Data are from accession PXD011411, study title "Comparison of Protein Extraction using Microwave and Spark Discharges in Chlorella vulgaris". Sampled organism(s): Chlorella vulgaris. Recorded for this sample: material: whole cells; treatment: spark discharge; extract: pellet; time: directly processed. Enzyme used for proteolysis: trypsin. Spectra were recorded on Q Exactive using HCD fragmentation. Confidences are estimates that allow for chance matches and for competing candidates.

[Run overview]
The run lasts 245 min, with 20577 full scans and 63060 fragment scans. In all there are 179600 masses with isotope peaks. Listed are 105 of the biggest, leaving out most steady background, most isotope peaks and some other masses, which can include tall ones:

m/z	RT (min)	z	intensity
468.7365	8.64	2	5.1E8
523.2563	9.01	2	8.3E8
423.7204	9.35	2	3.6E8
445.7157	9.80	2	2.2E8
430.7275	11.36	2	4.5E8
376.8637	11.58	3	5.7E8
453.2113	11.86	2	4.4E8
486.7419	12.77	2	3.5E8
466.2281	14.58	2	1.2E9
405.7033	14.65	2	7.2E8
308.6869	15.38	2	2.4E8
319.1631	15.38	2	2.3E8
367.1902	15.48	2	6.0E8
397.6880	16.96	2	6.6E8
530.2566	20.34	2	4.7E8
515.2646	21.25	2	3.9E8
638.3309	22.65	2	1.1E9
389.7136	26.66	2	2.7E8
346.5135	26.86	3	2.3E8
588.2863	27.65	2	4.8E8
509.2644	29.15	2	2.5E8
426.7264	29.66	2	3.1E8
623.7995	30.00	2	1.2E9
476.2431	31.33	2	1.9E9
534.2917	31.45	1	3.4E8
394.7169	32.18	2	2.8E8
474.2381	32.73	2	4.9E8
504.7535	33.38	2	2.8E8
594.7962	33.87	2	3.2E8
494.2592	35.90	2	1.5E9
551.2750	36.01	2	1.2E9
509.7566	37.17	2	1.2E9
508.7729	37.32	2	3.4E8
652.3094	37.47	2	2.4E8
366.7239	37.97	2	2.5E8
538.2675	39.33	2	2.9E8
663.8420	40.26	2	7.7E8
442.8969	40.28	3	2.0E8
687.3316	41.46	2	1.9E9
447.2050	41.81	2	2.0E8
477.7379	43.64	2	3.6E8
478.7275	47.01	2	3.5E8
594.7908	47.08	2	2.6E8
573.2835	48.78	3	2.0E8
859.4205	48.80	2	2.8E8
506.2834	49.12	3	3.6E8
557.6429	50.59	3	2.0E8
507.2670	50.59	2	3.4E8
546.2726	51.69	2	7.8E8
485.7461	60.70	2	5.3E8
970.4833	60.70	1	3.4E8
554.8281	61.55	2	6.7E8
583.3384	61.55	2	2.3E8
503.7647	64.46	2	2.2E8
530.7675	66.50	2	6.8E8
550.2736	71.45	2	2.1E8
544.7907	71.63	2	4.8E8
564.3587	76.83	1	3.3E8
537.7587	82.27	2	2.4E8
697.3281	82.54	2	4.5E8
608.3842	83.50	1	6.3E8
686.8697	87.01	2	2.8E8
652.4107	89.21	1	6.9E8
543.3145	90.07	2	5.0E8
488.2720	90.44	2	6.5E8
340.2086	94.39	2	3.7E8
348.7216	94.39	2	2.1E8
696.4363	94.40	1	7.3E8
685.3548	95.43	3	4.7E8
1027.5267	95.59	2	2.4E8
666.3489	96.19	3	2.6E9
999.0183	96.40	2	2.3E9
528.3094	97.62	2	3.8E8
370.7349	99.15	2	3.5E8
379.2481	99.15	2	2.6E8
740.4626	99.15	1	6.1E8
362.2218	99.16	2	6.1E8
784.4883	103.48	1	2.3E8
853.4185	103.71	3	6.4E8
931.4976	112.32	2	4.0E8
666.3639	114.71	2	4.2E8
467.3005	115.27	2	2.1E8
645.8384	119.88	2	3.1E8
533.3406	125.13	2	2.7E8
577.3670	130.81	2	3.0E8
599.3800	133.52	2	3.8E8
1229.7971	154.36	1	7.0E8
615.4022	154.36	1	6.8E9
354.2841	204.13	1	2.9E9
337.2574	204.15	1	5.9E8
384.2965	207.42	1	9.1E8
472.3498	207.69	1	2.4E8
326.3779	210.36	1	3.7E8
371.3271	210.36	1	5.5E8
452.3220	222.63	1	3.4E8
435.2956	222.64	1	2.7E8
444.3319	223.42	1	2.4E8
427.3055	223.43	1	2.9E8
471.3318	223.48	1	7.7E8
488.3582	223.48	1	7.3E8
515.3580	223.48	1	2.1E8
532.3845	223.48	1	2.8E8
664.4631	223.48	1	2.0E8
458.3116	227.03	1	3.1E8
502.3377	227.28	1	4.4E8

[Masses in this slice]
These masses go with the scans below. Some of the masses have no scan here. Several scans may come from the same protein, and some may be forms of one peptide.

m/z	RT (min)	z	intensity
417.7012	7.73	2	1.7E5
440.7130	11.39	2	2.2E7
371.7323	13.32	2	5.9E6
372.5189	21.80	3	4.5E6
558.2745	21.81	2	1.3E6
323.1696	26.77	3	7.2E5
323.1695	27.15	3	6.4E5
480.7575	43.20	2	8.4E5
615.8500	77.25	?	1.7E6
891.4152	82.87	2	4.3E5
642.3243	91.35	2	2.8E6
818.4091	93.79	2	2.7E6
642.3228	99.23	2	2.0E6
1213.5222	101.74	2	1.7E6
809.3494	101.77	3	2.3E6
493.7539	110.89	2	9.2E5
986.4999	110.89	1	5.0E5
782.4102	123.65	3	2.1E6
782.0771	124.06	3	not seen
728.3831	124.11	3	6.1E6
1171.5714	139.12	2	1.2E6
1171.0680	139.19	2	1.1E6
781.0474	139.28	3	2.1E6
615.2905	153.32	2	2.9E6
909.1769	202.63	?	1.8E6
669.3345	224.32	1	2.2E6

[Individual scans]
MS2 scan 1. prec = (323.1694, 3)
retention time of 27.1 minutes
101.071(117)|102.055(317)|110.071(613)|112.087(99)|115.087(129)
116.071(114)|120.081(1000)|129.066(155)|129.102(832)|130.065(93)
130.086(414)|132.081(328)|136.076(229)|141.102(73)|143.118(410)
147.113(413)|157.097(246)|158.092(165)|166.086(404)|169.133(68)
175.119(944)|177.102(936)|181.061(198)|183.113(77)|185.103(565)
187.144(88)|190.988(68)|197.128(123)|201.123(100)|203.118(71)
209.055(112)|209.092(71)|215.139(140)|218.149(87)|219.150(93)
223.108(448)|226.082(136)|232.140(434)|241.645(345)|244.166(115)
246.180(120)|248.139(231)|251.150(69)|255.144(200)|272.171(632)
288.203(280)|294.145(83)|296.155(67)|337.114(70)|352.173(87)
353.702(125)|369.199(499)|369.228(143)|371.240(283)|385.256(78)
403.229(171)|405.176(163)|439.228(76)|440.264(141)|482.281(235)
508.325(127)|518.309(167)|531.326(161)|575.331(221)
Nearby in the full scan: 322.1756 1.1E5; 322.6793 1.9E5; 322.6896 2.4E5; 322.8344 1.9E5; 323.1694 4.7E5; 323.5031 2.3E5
Peptide matches:
  ENELIHGR (fairly confident)
Source protein: Chlorophyll a-b binding protein, chloroplastic (D9Q98_009594, A0A9D4YSP2)
Peak assignments:
m/z 102.055: a1
m/z 110.071: immonium H
m/z 112.087: immonium R-NH3
m/z 158.092: y1-NH3
m/z 175.119: y1
m/z 185.103: y3 2+
m/z 226.082: b2-H2O
m/z 232.140: y2
m/z 241.645: y4 2+
m/z 352.173: y3-NH3
m/z 353.702: y6-H2O 2+
m/z 369.199: y3
m/z 482.281: y4

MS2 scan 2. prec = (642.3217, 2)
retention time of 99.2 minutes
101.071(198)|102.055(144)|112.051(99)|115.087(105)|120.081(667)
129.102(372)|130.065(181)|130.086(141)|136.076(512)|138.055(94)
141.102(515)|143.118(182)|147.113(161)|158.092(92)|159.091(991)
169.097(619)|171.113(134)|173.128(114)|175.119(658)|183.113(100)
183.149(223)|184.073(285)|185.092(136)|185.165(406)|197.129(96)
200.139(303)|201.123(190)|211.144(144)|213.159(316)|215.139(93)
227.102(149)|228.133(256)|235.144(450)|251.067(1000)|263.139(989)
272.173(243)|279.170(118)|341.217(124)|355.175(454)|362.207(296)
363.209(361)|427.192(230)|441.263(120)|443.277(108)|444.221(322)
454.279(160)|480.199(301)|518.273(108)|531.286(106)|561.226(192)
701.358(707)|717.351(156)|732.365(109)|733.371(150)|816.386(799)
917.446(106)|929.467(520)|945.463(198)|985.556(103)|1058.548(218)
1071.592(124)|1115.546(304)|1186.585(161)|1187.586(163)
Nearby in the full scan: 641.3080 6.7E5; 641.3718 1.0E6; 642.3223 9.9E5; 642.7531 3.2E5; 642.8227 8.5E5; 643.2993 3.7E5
Peptide matches:
  PAWLDGSLPGDR (confident)
Source protein: Chlorophyll a-b binding protein, chloroplastic (D9Q98_009594, A0A9D4YSP2)
Peak assignments:
m/z 141.102: a2
m/z 158.092: y1-NH3
m/z 159.091: immonium W
m/z 169.097: b2
m/z 175.119: y1
m/z 355.175: b3
m/z 427.192: y4-NH3
m/z 444.221: y4
m/z 701.358: y7
m/z 816.386: y8
m/z 929.467: y9
m/z 1115.546: y10
m/z 1186.585: y11
m/z 1187.586: y11 isotope

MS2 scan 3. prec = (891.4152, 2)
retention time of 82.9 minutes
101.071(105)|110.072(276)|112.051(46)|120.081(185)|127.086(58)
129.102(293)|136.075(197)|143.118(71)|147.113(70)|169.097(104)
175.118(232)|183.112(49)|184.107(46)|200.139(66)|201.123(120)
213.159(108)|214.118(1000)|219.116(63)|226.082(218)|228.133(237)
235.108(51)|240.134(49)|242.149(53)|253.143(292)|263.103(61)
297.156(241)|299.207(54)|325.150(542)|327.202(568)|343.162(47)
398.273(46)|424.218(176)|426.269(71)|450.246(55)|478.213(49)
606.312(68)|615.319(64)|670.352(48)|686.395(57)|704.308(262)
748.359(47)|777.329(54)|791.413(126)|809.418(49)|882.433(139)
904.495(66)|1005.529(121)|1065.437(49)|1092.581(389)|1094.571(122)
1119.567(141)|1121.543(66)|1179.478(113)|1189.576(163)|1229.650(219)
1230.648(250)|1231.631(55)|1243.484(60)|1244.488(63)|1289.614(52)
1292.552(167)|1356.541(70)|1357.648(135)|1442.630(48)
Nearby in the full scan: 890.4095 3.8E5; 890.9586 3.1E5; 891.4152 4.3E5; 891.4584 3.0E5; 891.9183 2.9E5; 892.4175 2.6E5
Peptide matches:
  VNIVINYDM(ox)PETDDK (fairly confident)
Source protein: RNA helicase (D9Q98_009417, A0A9D4TF69)
Peak assignments:
m/z 129.102: y1-H2O
m/z 136.075: immonium Y
m/z 147.113: y1
m/z 214.118: b2
m/z 299.207: a3
m/z 327.202: b3
m/z 398.273: a4
m/z 426.269: b4
m/z 478.213: y4
m/z 704.308: y6
m/z 1065.437: y9-CH4SO
m/z 1179.478: y10-CH4SO
m/z 1243.484: y10
m/z 1244.488: y10 isotope

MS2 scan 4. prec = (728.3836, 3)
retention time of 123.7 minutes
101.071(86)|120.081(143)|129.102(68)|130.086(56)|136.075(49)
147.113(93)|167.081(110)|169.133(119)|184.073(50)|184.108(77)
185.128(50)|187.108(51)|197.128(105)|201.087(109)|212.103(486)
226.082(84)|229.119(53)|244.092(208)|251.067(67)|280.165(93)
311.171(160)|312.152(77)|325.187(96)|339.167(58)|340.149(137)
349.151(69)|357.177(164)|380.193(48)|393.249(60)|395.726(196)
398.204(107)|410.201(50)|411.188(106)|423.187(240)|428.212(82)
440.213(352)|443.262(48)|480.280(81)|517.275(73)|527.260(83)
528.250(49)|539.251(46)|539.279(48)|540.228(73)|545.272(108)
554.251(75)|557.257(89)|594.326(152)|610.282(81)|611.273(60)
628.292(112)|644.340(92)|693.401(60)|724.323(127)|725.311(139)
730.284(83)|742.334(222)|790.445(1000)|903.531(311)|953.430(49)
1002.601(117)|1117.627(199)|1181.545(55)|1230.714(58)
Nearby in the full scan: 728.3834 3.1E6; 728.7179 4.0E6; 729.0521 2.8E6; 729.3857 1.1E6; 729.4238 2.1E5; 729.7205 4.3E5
Peptide matches: no reliable match

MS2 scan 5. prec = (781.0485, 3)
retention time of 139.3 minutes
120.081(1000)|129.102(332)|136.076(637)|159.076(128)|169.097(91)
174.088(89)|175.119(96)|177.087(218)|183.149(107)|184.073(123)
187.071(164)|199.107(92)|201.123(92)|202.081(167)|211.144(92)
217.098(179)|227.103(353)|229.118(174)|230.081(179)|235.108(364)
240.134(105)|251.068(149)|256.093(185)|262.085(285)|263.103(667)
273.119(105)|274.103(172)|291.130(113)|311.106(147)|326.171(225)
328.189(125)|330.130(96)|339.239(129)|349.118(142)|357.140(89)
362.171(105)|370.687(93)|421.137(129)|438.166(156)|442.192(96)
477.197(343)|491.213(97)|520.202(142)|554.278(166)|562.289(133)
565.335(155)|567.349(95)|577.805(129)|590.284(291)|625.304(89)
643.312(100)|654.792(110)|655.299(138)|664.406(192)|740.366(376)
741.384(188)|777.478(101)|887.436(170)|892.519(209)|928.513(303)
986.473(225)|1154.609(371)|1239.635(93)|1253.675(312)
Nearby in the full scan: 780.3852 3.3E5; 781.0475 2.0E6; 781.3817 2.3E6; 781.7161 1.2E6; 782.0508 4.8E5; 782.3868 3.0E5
Peptide matches:
  FDVDIKPLPEVIDASTYM(ox)NSA (confident)
Source protein: RNA helicase (D9Q98_009417, A0A9D4TF69)
Peak assignments:
m/z 120.081: immonium F
m/z 136.076: immonium Y
m/z 159.076: y2-H2O
m/z 174.088: internal NS-CO
m/z 177.087: y2
m/z 183.149: internal PL-CO
m/z 184.073: internal NS-H2O
m/z 187.071: internal DA
m/z 199.107: internal PE-CO
m/z 201.123: internal DI-CO
m/z 202.081: internal NS
m/z 211.144: internal PL
m/z 227.103: internal PE
m/z 229.118: internal DI
m/z 235.108: a2
m/z 262.085: internal M(ox)N
m/z 263.103: b2
m/z 273.119: y3-H2O
m/z 274.103: y3-NH3
m/z 291.130: y3
m/z 311.106: internal YM(ox)
m/z 326.171: internal PEV
m/z 328.189: internal VDI
m/z 330.130: internal DVD
m/z 339.239: internal IKP
m/z 349.118: internal M(ox)NS
m/z 362.171: b3
m/z 421.137: y4-NH3
m/z 438.166: y4
m/z 477.197: b4
m/z 554.278: internal PEVID
m/z 562.289: a5
m/z 577.805: b10 2+
m/z 590.284: b5
m/z 928.513: b8
m/z 1154.609: b10
m/z 1253.675: b11

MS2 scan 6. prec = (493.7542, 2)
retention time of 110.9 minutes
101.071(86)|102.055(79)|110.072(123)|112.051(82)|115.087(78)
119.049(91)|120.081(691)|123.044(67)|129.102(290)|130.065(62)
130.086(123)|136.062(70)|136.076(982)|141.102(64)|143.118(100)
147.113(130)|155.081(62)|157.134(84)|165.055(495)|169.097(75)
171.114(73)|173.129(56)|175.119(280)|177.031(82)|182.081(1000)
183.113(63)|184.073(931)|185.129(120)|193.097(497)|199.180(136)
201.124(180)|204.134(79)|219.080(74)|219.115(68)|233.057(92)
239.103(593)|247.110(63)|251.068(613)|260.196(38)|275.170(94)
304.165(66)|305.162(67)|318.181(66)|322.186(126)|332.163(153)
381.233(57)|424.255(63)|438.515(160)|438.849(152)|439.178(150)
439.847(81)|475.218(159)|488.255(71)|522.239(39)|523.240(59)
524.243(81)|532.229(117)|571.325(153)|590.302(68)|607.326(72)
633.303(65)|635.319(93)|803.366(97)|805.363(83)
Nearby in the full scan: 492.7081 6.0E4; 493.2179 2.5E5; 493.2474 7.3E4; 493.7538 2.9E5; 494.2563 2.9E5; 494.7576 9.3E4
Peptide matches:
  LAM(ox)VGFLGY (confident)
Source protein: Chlorophyll a-b binding protein, chloroplastic (D9Q98_009594, A0A9D4YSP2)
Peak assignments:
m/z 120.081: immonium F
m/z 136.076: immonium Y
m/z 157.134: a2
m/z 182.081: y1
m/z 185.129: b2
m/z 239.103: y2
m/z 304.165: a3
m/z 318.181: internal GFL
m/z 332.163: b3
m/z 424.255: b5-CH4SO
m/z 488.255: b5
m/z 571.325: b6-CH4SO
m/z 607.326: a6
m/z 635.319: b6

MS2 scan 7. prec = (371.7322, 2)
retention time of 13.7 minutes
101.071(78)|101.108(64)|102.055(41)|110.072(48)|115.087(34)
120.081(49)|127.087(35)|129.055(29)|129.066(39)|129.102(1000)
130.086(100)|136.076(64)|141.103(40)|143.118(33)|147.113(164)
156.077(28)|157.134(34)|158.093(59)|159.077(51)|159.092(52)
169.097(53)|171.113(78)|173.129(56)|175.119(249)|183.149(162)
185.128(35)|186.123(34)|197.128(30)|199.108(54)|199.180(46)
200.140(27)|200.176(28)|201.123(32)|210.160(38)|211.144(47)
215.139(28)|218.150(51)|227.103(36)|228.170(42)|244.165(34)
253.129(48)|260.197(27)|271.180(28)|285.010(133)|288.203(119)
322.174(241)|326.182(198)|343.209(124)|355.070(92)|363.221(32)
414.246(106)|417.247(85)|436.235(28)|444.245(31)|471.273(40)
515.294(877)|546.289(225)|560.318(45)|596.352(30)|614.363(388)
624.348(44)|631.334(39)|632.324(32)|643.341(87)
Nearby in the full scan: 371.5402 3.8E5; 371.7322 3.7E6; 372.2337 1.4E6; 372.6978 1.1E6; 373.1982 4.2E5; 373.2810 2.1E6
Peptide matches:
  KVTAPAR (fairly confident)
Source protein: Chlorophyll a-b binding protein, chloroplastic (D9Q98_009594, A0A9D4YSP2)
Peak assignments:
m/z 101.108: a1
m/z 158.093: y1-NH3
m/z 175.119: y1
m/z 200.176: a2
m/z 210.160: b2-H2O
m/z 211.144: b2-NH3
m/z 228.170: b2
m/z 326.182: y3-NH3
m/z 343.209: y3
m/z 363.221: precursor-NH3 2+
m/z 414.246: y4
m/z 515.294: y5
m/z 596.352: y6-H2O
m/z 614.363: y6

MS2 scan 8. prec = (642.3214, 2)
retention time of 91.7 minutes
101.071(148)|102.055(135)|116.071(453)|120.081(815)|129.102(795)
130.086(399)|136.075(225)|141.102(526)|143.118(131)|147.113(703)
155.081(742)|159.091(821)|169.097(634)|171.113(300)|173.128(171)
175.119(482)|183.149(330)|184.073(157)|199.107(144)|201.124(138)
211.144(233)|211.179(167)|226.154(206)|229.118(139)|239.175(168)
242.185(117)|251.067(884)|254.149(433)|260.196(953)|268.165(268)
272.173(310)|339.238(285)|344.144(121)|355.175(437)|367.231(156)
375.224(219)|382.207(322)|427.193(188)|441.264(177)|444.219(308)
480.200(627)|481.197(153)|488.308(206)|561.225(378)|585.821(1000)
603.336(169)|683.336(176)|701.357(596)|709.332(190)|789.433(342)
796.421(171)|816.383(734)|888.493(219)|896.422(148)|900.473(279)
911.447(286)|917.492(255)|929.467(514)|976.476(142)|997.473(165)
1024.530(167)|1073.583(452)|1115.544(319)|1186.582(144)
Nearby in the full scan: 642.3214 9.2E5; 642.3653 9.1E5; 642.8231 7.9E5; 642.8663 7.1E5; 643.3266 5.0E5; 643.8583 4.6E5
The same precursor as scan 2, but 8 min earlier. Recurring here: that scan's b3, y1, y4, y7, y8, y9, y10 and y11.
Peptide matches:
  PAWLDGSLPGDR (confident)
Source protein: Chlorophyll a-b binding protein, chloroplastic (D9Q98_009594, A0A9D4YSP2)
Peak assignments:
m/z 141.102: a2
m/z 159.091: immonium W
m/z 169.097: b2
m/z 175.119: y1
m/z 268.165: internal LPG
m/z 355.175: b3
m/z 427.193: y4-NH3
m/z 444.219: y4
m/z 701.357: y7
m/z 709.332: b7-H2O
m/z 816.383: y8
m/z 929.467: y9
m/z 1115.544: y10
m/z 1186.582: y11

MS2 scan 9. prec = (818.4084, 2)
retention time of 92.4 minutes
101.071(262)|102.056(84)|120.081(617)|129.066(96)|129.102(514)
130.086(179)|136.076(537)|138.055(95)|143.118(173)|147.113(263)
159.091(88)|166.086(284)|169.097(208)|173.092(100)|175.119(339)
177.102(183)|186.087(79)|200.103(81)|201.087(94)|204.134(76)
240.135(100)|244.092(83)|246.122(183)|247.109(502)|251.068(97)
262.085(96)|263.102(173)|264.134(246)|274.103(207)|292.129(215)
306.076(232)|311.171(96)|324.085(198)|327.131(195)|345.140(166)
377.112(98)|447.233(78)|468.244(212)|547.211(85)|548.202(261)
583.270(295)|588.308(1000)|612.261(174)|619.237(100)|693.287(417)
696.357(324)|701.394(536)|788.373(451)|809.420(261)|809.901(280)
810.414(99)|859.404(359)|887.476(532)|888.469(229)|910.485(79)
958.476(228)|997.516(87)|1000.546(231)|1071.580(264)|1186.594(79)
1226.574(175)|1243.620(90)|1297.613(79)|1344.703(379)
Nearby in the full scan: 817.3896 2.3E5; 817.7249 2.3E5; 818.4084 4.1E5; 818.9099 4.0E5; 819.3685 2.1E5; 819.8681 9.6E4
Peptide matches:
  QYTGDALWLPNTTR (confident)
Source protein: Chlorophyll a-b binding protein, chloroplastic (D9Q98_009594, A0A9D4YSP2)
Peak assignments:
m/z 101.071: a1
m/z 136.076: immonium Y
m/z 159.091: immonium W
m/z 175.119: y1
m/z 244.092: internal GDA
m/z 264.134: a2
m/z 274.103: internal TGD
m/z 292.129: b2
m/z 345.140: internal TGDA
m/z 547.211: b5-H2O
m/z 548.202: b5-NH3
m/z 588.308: y5
m/z 619.237: b6-NH3
m/z 701.394: y6
m/z 809.420: precursor-H2O 2+
m/z 809.901: precursor-NH3 2+
m/z 887.476: y7
m/z 1000.546: y8
m/z 1071.580: y9
m/z 1243.620: y11
m/z 1344.703: y12

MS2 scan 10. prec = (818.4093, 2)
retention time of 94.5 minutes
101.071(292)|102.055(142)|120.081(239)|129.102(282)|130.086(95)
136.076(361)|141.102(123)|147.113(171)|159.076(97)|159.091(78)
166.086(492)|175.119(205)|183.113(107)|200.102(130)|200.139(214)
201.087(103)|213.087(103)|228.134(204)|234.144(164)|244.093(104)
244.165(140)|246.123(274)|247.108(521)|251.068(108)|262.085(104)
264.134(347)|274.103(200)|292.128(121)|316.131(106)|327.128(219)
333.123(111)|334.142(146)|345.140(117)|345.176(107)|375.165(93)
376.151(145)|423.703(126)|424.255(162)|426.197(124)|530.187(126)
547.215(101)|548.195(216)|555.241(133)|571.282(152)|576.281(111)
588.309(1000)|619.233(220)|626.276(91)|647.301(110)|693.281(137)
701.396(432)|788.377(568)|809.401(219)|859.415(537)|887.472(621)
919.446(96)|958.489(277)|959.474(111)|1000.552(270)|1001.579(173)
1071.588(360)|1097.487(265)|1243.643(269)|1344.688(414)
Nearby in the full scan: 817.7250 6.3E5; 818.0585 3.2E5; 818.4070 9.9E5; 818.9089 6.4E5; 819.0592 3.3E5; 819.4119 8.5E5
The same precursor as scan 9, but 2 min later. The peaks in common include that scan's y1, y5, y6, y7, y8, y9, y11 and y12.
Peptide matches:
  QYTGDALWLPNTTR (confident)
Source protein: Chlorophyll a-b binding protein, chloroplastic (D9Q98_009594, A0A9D4YSP2)
Peak assignments:
m/z 101.071: a1
m/z 136.076: immonium Y
m/z 159.076: internal TG
m/z 159.091: immonium W
m/z 175.119: y1
m/z 244.093: internal GDA
m/z 264.134: a2
m/z 274.103: internal TGD
m/z 292.128: b2
m/z 345.140: internal TGDA
m/z 375.165: b3-H2O
m/z 376.151: b3-NH3
m/z 547.215: b5-H2O
m/z 548.195: b5-NH3
m/z 571.282: y5-NH3
m/z 588.309: y5
m/z 619.233: b6-NH3
m/z 701.396: y6
m/z 809.401: precursor-H2O 2+
m/z 887.472: y7
m/z 1000.552: y8
m/z 1071.588: y9
m/z 1243.643: y11
m/z 1344.688: y12

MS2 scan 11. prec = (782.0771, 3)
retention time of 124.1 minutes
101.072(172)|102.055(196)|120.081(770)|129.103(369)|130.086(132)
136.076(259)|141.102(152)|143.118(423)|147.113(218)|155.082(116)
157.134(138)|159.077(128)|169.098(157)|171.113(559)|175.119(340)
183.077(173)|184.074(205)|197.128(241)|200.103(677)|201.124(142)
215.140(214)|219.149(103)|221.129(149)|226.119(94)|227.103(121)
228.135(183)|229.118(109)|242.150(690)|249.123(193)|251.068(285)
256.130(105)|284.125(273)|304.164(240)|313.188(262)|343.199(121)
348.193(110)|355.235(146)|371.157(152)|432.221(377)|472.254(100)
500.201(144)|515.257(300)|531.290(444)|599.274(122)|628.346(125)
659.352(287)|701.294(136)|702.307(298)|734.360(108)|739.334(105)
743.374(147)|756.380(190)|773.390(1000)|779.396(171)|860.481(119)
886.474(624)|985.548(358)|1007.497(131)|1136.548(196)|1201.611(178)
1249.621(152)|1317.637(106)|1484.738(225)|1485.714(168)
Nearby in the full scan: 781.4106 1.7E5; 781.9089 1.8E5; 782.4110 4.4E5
Peptide matches:
  GLAITFVASPADSEVLNQVQER (confident)
Source protein: RNA helicase (D9Q98_009417, A0A9D4TF69)
Peak assignments:
m/z 101.072: immonium Q
m/z 102.055: immonium E
m/z 120.081: immonium F
m/z 141.102: internal PA-CO
m/z 143.118: a2
m/z 159.077: internal AS
m/z 169.098: internal PA
m/z 171.113: b2
m/z 175.119: y1
m/z 197.128: internal IT-H2O
m/z 201.124: internal EV-CO
m/z 215.140: internal IT
m/z 221.129: internal TF-CO
m/z 228.135: internal LN
m/z 229.118: internal EV
m/z 242.150: b3
m/z 249.123: internal TF
m/z 256.130: internal ASP
m/z 284.125: internal PAD
m/z 304.164: y2
m/z 348.193: internal TFV
m/z 355.235: b4
m/z 371.157: internal SPAD
m/z 432.221: y3
m/z 500.201: internal PADSE
m/z 531.290: y4
m/z 659.352: y5
m/z 734.360: y13-NH3 2+
m/z 773.390: y6
m/z 860.481: b9
m/z 886.474: y7
m/z 985.548: y8
m/z 1201.611: y10
m/z 1484.738: y13

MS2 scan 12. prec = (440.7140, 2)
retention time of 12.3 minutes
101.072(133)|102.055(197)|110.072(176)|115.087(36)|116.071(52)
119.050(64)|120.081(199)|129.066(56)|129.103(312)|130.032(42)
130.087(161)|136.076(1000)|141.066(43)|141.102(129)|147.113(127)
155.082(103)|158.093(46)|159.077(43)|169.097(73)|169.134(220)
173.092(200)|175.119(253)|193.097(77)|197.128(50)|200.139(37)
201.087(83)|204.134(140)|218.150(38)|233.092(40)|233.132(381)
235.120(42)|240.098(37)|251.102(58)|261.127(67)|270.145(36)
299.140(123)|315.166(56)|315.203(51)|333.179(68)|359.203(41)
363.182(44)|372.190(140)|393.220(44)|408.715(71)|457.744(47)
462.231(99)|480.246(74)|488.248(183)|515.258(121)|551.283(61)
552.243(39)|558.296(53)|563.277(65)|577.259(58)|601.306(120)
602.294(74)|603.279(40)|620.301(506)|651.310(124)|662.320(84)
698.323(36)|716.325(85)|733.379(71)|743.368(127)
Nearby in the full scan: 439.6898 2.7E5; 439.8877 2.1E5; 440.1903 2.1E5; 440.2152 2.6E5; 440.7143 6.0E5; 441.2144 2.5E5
Peptide matches:
  M(ox)LGTGTER (confident)
Source protein: Chlorophyll a-b binding protein, chloroplastic (D9Q98_009594, A0A9D4YSP2)
Peak assignments:
m/z 102.055: immonium E
m/z 158.093: y1-NH3
m/z 175.119: y1
m/z 197.128: b2-CH4SO
m/z 233.132: a2
m/z 261.127: b2
m/z 408.715: precursor-CH4SO 2+
m/z 462.231: y4
m/z 563.277: y5
m/z 577.259: b6
m/z 602.294: y6-H2O
m/z 603.279: y6-NH3
m/z 620.301: y6
m/z 733.379: y7

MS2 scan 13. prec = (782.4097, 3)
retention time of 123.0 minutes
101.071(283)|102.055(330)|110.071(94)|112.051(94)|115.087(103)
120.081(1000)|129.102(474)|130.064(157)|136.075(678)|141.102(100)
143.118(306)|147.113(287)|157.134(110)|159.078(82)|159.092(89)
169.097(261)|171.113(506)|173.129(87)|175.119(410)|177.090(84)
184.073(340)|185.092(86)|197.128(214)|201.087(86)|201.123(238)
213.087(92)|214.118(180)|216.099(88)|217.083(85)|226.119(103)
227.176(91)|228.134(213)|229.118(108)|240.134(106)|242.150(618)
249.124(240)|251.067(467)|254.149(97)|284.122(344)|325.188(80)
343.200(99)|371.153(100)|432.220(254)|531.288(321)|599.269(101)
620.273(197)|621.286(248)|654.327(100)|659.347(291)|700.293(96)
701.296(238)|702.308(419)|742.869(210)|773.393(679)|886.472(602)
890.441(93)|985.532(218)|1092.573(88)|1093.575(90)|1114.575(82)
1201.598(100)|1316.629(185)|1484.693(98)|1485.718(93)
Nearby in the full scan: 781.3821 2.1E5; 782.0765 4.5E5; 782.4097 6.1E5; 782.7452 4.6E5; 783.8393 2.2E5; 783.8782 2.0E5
Peptide matches:
  GLAITFVASPADSEVLNQVQER as its M+1 isotope (confident)
Source protein: RNA helicase (D9Q98_009417, A0A9D4TF69)
Peak assignments:
m/z 101.071: immonium Q
m/z 102.055: immonium E
m/z 120.081: immonium F
m/z 141.102: internal PA-CO
m/z 143.118: a2
m/z 159.078: internal AS
m/z 169.097: internal PA
m/z 171.113: b2
m/z 175.119: y1
m/z 185.092: internal SP
m/z 201.123: internal EV-CO
m/z 217.083: internal SE
m/z 228.134: internal LN
m/z 229.118: internal EV
m/z 242.150: b3
m/z 249.124: internal TF
m/z 284.122: internal PAD
m/z 371.153: internal SPAD
m/z 432.220: y3
m/z 531.288: y4
m/z 599.269: internal PADSEV
m/z 659.347: y5
m/z 742.869: y13 2+
m/z 773.393: y6
m/z 886.472: y7
m/z 985.532: y8
m/z 1114.575: y9
m/z 1316.629: y11

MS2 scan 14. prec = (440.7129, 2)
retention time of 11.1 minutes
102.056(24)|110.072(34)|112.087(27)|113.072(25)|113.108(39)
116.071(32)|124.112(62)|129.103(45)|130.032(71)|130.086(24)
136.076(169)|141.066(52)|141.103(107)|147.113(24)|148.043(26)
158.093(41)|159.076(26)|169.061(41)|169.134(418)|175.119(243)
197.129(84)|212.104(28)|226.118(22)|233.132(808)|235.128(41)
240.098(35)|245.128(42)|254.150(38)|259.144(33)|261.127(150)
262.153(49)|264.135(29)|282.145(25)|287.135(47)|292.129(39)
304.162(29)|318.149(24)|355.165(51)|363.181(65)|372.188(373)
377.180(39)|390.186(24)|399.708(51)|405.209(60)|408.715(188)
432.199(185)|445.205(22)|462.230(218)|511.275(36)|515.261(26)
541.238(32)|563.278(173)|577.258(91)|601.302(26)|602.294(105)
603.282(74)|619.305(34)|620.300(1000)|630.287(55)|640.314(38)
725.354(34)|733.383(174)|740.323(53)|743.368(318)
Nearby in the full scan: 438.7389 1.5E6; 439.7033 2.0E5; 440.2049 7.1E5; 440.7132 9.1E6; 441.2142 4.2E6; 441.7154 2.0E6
Same precursor as scan 12. Recurring here: that scan's b2, y1, y4, y5, y6 and y7.
Peptide matches:
  M(ox)LGTGTER (confident)
Source protein: Chlorophyll a-b binding protein, chloroplastic (D9Q98_009594, A0A9D4YSP2)
Peak assignments:
m/z 102.056: immonium E
m/z 112.087: immonium R-NH3
m/z 141.066: internal GT-H2O
m/z 158.093: y1-NH3
m/z 159.076: internal GT
m/z 175.119: y1
m/z 197.129: b2-CH4SO
m/z 233.132: a2
m/z 254.150: b3-CH4SO
m/z 261.127: b2
m/z 282.145: y5 2+
m/z 287.135: y2-NH3
m/z 304.162: y2
m/z 318.149: b3
m/z 405.209: y3
m/z 408.715: precursor-CH4SO 2+
m/z 432.199: precursor-NH3 2+
m/z 445.205: y4-NH3
m/z 462.230: y4
m/z 563.278: y5
m/z 602.294: y6-H2O
m/z 620.300: y6
m/z 733.383: y7

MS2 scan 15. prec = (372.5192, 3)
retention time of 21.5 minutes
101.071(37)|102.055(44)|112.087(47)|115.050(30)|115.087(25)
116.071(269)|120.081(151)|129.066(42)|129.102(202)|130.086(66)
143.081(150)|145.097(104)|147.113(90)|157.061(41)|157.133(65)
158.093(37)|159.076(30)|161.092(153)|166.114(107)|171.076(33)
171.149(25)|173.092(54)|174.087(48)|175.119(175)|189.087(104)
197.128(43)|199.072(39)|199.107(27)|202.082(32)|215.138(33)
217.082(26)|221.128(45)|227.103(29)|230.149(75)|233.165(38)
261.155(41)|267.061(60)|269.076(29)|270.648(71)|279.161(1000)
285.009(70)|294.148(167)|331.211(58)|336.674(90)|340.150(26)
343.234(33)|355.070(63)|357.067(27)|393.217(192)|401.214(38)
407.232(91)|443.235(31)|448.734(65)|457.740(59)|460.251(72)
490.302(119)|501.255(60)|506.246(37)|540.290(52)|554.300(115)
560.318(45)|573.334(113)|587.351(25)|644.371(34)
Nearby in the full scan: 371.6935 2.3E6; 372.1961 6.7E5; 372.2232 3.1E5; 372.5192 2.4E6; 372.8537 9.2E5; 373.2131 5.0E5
Peptide matches:
  NSELDPERR (confident)
Source protein: Chlorophyll a-b binding protein, chloroplastic (D9Q98_009594, A0A9D4YSP2)
Peak assignments:
m/z 102.055: immonium E
m/z 112.087: immonium R-NH3
m/z 158.093: y1-NH3
m/z 166.114: y2 2+
m/z 174.087: a2
m/z 175.119: y1
m/z 202.082: b2
m/z 270.648: y4-NH3 2+
m/z 279.161: y4 2+
m/z 336.674: y5 2+
m/z 393.217: y6 2+
m/z 443.235: y3-NH3
m/z 448.734: y7-H2O 2+
m/z 457.740: y7 2+
m/z 501.255: y8 2+
m/z 540.290: y4-NH3
Apparently also in the isolation window: TALEGVR [z=2] - b2 173.092, y3 331.211, y4 460.251, y5 573.334, y6 644.371

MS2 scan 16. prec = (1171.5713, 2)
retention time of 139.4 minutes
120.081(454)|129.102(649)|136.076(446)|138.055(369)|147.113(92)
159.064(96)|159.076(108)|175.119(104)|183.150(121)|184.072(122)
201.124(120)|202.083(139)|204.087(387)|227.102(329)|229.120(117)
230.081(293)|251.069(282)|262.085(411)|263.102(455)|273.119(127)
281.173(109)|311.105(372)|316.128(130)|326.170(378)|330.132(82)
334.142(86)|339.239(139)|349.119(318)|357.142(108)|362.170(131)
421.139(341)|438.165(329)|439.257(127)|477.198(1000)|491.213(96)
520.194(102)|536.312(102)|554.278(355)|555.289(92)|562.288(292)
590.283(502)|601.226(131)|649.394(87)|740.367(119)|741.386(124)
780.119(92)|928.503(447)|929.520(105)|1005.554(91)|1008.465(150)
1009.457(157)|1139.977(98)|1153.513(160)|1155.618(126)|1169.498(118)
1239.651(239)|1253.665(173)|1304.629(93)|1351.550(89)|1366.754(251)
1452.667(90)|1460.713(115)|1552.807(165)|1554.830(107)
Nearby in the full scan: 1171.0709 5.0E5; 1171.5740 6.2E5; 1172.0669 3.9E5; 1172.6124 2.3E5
Peptide matches:
  FDVDIKPLPEVIDASTYM(ox)NSA as its M+1 isotope (confident)
Source protein: RNA helicase (D9Q98_009417, A0A9D4TF69)
Peak assignments:
m/z 120.081: immonium F
m/z 136.076: immonium Y
m/z 159.076: y2-H2O
m/z 263.102: b2
m/z 273.119: y3-H2O
m/z 326.170: internal PEV
m/z 339.239: internal IKP
m/z 349.119: internal M(ox)NS
m/z 362.170: b3
m/z 421.139: y4-NH3
m/z 438.165: y4
m/z 477.198: b4
m/z 554.278: internal PEVID
m/z 562.288: a5
m/z 590.283: b5
m/z 601.226: y5
m/z 649.394: internal PLPEVI
m/z 741.386: b13 2+
m/z 928.503: b8
m/z 1169.498: y11-H2O
m/z 1253.665: b11
m/z 1366.754: b12
m/z 1552.807: b14

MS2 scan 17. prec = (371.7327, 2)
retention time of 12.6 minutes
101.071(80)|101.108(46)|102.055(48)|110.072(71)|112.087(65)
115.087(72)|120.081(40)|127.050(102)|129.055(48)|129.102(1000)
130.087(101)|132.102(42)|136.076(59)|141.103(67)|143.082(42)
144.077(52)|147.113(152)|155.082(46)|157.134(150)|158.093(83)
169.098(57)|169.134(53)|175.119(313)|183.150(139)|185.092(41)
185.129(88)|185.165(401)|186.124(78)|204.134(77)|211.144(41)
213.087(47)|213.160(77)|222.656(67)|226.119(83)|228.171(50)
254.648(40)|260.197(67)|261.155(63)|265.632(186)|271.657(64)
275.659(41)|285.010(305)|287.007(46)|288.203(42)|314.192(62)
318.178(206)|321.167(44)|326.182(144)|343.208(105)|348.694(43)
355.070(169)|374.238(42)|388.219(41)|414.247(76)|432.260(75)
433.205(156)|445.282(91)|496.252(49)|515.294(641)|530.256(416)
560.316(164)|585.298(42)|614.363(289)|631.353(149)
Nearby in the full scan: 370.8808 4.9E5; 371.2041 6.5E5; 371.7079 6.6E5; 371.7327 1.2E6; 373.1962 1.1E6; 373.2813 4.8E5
The same precursor as scan 7. Recurring here: scan 7's b2, y1, y3, y4, y5 and y6.
Peptide matches:
  KVTAPAR (fairly confident)
Source protein: Chlorophyll a-b binding protein, chloroplastic (D9Q98_009594, A0A9D4YSP2)
Peak assignments:
m/z 101.108: a1
m/z 112.087: immonium R-NH3
m/z 158.093: y1-NH3
m/z 175.119: y1
m/z 211.144: b2-NH3
m/z 228.171: b2
m/z 326.182: y3-NH3
m/z 343.208: y3
m/z 414.247: y4
m/z 515.294: y5
m/z 614.363: y6

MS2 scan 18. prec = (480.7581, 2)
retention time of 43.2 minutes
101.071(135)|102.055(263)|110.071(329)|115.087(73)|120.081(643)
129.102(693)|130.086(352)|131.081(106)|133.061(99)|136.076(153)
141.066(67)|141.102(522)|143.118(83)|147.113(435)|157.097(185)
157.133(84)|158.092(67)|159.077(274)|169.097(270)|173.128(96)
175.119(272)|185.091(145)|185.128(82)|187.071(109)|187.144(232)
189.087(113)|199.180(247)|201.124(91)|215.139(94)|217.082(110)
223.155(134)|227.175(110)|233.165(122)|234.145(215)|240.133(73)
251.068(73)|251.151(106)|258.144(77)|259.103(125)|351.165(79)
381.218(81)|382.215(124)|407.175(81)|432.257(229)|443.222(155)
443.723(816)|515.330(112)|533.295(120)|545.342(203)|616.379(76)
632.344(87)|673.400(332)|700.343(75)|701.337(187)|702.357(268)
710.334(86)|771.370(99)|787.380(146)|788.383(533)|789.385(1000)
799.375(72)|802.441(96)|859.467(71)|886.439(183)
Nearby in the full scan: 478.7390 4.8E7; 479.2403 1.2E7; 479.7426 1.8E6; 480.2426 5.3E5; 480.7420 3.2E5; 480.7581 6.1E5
Peptide matches:
  TGEGALGSLR (fairly confident)
Source protein: Chlorophyll a-b binding protein, chloroplastic (D9Q98_009594, A0A9D4YSP2)
Peak assignments:
m/z 102.055: immonium E
m/z 131.081: a2
m/z 141.066: b2-H2O
m/z 158.092: y1-NH3
m/z 159.077: b2
m/z 175.119: y1
m/z 432.257: y4
m/z 545.342: y5
m/z 616.379: y6
m/z 673.400: y7
m/z 802.441: y8
m/z 859.467: y9

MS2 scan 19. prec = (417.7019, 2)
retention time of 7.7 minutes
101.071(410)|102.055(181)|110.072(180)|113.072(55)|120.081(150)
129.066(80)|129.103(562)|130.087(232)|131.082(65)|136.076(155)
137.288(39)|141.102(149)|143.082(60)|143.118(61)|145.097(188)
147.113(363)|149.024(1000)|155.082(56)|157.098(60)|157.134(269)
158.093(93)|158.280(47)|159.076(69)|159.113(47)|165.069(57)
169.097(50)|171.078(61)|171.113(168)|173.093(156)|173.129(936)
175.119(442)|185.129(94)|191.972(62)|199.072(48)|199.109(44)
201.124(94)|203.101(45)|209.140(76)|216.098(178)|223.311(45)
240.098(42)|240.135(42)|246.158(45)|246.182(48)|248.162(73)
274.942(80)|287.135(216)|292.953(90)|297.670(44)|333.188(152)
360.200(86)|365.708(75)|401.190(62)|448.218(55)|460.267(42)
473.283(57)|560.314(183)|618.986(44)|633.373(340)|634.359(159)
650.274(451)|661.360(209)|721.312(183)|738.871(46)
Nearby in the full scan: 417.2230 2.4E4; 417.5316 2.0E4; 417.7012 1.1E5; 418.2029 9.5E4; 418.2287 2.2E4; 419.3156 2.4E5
Peptide matches:
  LASDDSAR (fairly confident)
Source protein: Chlorophyll a-b binding protein, chloroplastic (D9Q98_009594, A0A9D4YSP2)
Peak assignments:
m/z 157.134: a2
m/z 158.093: y1-NH3
m/z 175.119: y1
m/z 185.129: b2
m/z 216.098: y4-NH3 2+
m/z 246.158: y2
m/z 333.188: y3
m/z 448.218: y4
m/z 650.274: y6
m/z 721.312: y7

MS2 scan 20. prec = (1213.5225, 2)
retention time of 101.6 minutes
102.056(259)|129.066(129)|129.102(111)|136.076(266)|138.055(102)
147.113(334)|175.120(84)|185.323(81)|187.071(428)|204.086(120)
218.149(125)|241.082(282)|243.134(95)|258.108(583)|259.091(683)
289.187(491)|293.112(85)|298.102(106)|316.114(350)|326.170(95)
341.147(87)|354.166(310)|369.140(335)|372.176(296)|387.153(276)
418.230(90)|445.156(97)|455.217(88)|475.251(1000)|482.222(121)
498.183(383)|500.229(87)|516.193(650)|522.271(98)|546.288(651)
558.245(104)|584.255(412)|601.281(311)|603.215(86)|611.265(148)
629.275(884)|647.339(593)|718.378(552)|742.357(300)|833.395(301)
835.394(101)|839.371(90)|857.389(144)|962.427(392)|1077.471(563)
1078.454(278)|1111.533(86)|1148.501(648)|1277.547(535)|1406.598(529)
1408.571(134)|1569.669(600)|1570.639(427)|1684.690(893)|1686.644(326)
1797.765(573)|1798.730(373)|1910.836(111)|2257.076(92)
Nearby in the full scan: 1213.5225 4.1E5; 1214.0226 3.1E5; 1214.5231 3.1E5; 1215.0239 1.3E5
Peptide matches:
  AGEEELLDYEEADEDATAGEAAK (confident)
Source protein: RNA helicase (D9Q98_009417, A0A9D4TF69)
Peak assignments:
m/z 102.056: immonium E
m/z 129.066: b2
m/z 129.102: y1-H2O
m/z 136.076: immonium Y
m/z 147.113: y1
m/z 187.071: internal GE
m/z 218.149: y2
m/z 241.082: internal EE-H2O
m/z 243.134: internal EL
m/z 258.108: b3
m/z 259.091: internal EE
m/z 289.187: y3
m/z 293.112: internal YE
m/z 298.102: internal GEE-H2O
m/z 316.114: internal GEE
m/z 354.166: internal EEL-H2O
m/z 369.140: b4-H2O
m/z 372.176: internal EEL
m/z 387.153: b4
m/z 418.230: y4
m/z 445.156: internal GEEE
m/z 475.251: y5
m/z 498.183: b5-H2O
m/z 516.193: b5
m/z 546.288: y6
m/z 601.281: a6
m/z 611.265: b6-H2O
m/z 629.275: b6
m/z 647.339: y7
m/z 718.378: y8
m/z 742.357: b7
m/z 833.395: y9
m/z 839.371: b8-H2O
m/z 857.389: b8
m/z 962.427: y10
m/z 1077.471: y11
m/z 1148.501: y12
m/z 1277.547: y13
m/z 1406.598: y14
m/z 1569.669: y15
m/z 1684.690: y16
m/z 1797.765: y17
m/z 1910.836: y18

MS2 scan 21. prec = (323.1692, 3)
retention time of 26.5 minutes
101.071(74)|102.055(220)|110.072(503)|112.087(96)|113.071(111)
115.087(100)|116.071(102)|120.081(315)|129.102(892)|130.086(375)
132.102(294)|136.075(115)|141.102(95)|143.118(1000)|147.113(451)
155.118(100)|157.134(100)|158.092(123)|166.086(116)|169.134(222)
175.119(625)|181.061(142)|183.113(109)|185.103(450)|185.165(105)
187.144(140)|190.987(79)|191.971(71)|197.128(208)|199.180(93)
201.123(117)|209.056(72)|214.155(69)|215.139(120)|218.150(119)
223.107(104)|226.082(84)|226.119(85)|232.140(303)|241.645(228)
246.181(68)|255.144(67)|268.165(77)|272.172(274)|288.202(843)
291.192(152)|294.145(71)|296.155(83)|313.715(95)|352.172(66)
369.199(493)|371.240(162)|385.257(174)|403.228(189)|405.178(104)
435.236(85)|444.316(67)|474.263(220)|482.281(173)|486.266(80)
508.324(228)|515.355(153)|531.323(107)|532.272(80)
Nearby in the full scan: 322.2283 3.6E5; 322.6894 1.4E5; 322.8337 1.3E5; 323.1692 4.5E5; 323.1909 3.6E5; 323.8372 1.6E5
Same precursor as scan 1. Shared peaks include that scan's y1, y2, y3, y3 2+, y4 and y4 2+.
Peptide matches:
  ENELIHGR (fairly confident)
Source protein: Chlorophyll a-b binding protein, chloroplastic (D9Q98_009594, A0A9D4YSP2)
Peak assignments:
m/z 102.055: a1
m/z 110.072: immonium H
m/z 112.087: immonium R-NH3
m/z 158.092: y1-NH3
m/z 175.119: y1
m/z 185.103: y3 2+
m/z 226.082: b2-H2O
m/z 232.140: y2
m/z 241.645: y4 2+
m/z 352.172: y3-NH3
m/z 369.199: y3
m/z 482.281: y4

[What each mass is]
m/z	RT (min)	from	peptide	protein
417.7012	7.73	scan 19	LASDDSAR	Chlorophyll a-b binding protein, chloroplastic (A0A9D4YSP2)
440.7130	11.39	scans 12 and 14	M(ox)LGTGTER	Chlorophyll a-b binding protein, chloroplastic (A0A9D4YSP2)
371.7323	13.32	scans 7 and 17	KVTAPAR	Chlorophyll a-b binding protein, chloroplastic (A0A9D4YSP2)
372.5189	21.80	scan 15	NSELDPERR	Chlorophyll a-b binding protein, chloroplastic (A0A9D4YSP2)
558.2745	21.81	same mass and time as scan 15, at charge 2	NSELDPERR	Chlorophyll a-b binding protein, chloroplastic (A0A9D4YSP2)
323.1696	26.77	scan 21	ENELIHGR	Chlorophyll a-b binding protein, chloroplastic (A0A9D4YSP2)
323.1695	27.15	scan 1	ENELIHGR	Chlorophyll a-b binding protein, chloroplastic (A0A9D4YSP2)
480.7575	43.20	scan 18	TGEGALGSLR	Chlorophyll a-b binding protein, chloroplastic (A0A9D4YSP2)
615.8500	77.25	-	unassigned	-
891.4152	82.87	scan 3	VNIVINYDM(ox)PETDDK	RNA helicase (A0A9D4TF69)
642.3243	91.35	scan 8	PAWLDGSLPGDR	Chlorophyll a-b binding protein, chloroplastic (A0A9D4YSP2)
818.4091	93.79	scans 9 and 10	QYTGDALWLPNTTR	Chlorophyll a-b binding protein, chloroplastic (A0A9D4YSP2)
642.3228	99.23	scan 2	PAWLDGSLPGDR	Chlorophyll a-b binding protein, chloroplastic (A0A9D4YSP2)
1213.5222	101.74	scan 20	AGEEELLDYEEADEDATAGEAAK	RNA helicase (A0A9D4TF69)
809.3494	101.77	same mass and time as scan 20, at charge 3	AGEEELLDYEEADEDATAGEAAK	RNA helicase (A0A9D4TF69)
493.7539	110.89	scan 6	LAM(ox)VGFLGY	Chlorophyll a-b binding protein, chloroplastic (A0A9D4YSP2)
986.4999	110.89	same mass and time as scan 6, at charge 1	LAM(ox)VGFLGY	Chlorophyll a-b binding protein, chloroplastic (A0A9D4YSP2)
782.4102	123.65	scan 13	GLAITFVASPADSEVLNQVQER as its M+1 isotope	RNA helicase (A0A9D4TF69)
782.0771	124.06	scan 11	GLAITFVASPADSEVLNQVQER	RNA helicase (A0A9D4TF69)
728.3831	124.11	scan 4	unassigned	-
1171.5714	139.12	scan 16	FDVDIKPLPEVIDASTYM(ox)NSA as its M+1 isotope	RNA helicase (A0A9D4TF69)
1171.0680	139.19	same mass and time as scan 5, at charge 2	FDVDIKPLPEVIDASTYM(ox)NSA	RNA helicase (A0A9D4TF69)
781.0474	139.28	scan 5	FDVDIKPLPEVIDASTYM(ox)NSA	RNA helicase (A0A9D4TF69)
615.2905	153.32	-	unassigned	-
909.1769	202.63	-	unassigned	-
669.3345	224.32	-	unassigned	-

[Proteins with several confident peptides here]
- Scans 1, 2, 6, 7, 8, 9, 10, 12, 14, 15, 17, 18, 19 and 21: 9 peptides of Chlorophyll a-b binding protein, chloroplastic (D9Q98_009594, A0A9D4YSP2). These scans cover residues 41-47, 49-56, 64-89, 152-159, 220-228, 240-247, 261-269 and 276-285 of its 291 residues.
- Scans 3, 5, 11, 13, 16 and 20: 4 peptides of RNA helicase (D9Q98_009417, A0A9D4TF69). These scans cover residues 8-30, 358-372 and 394-436 of its 436 residues.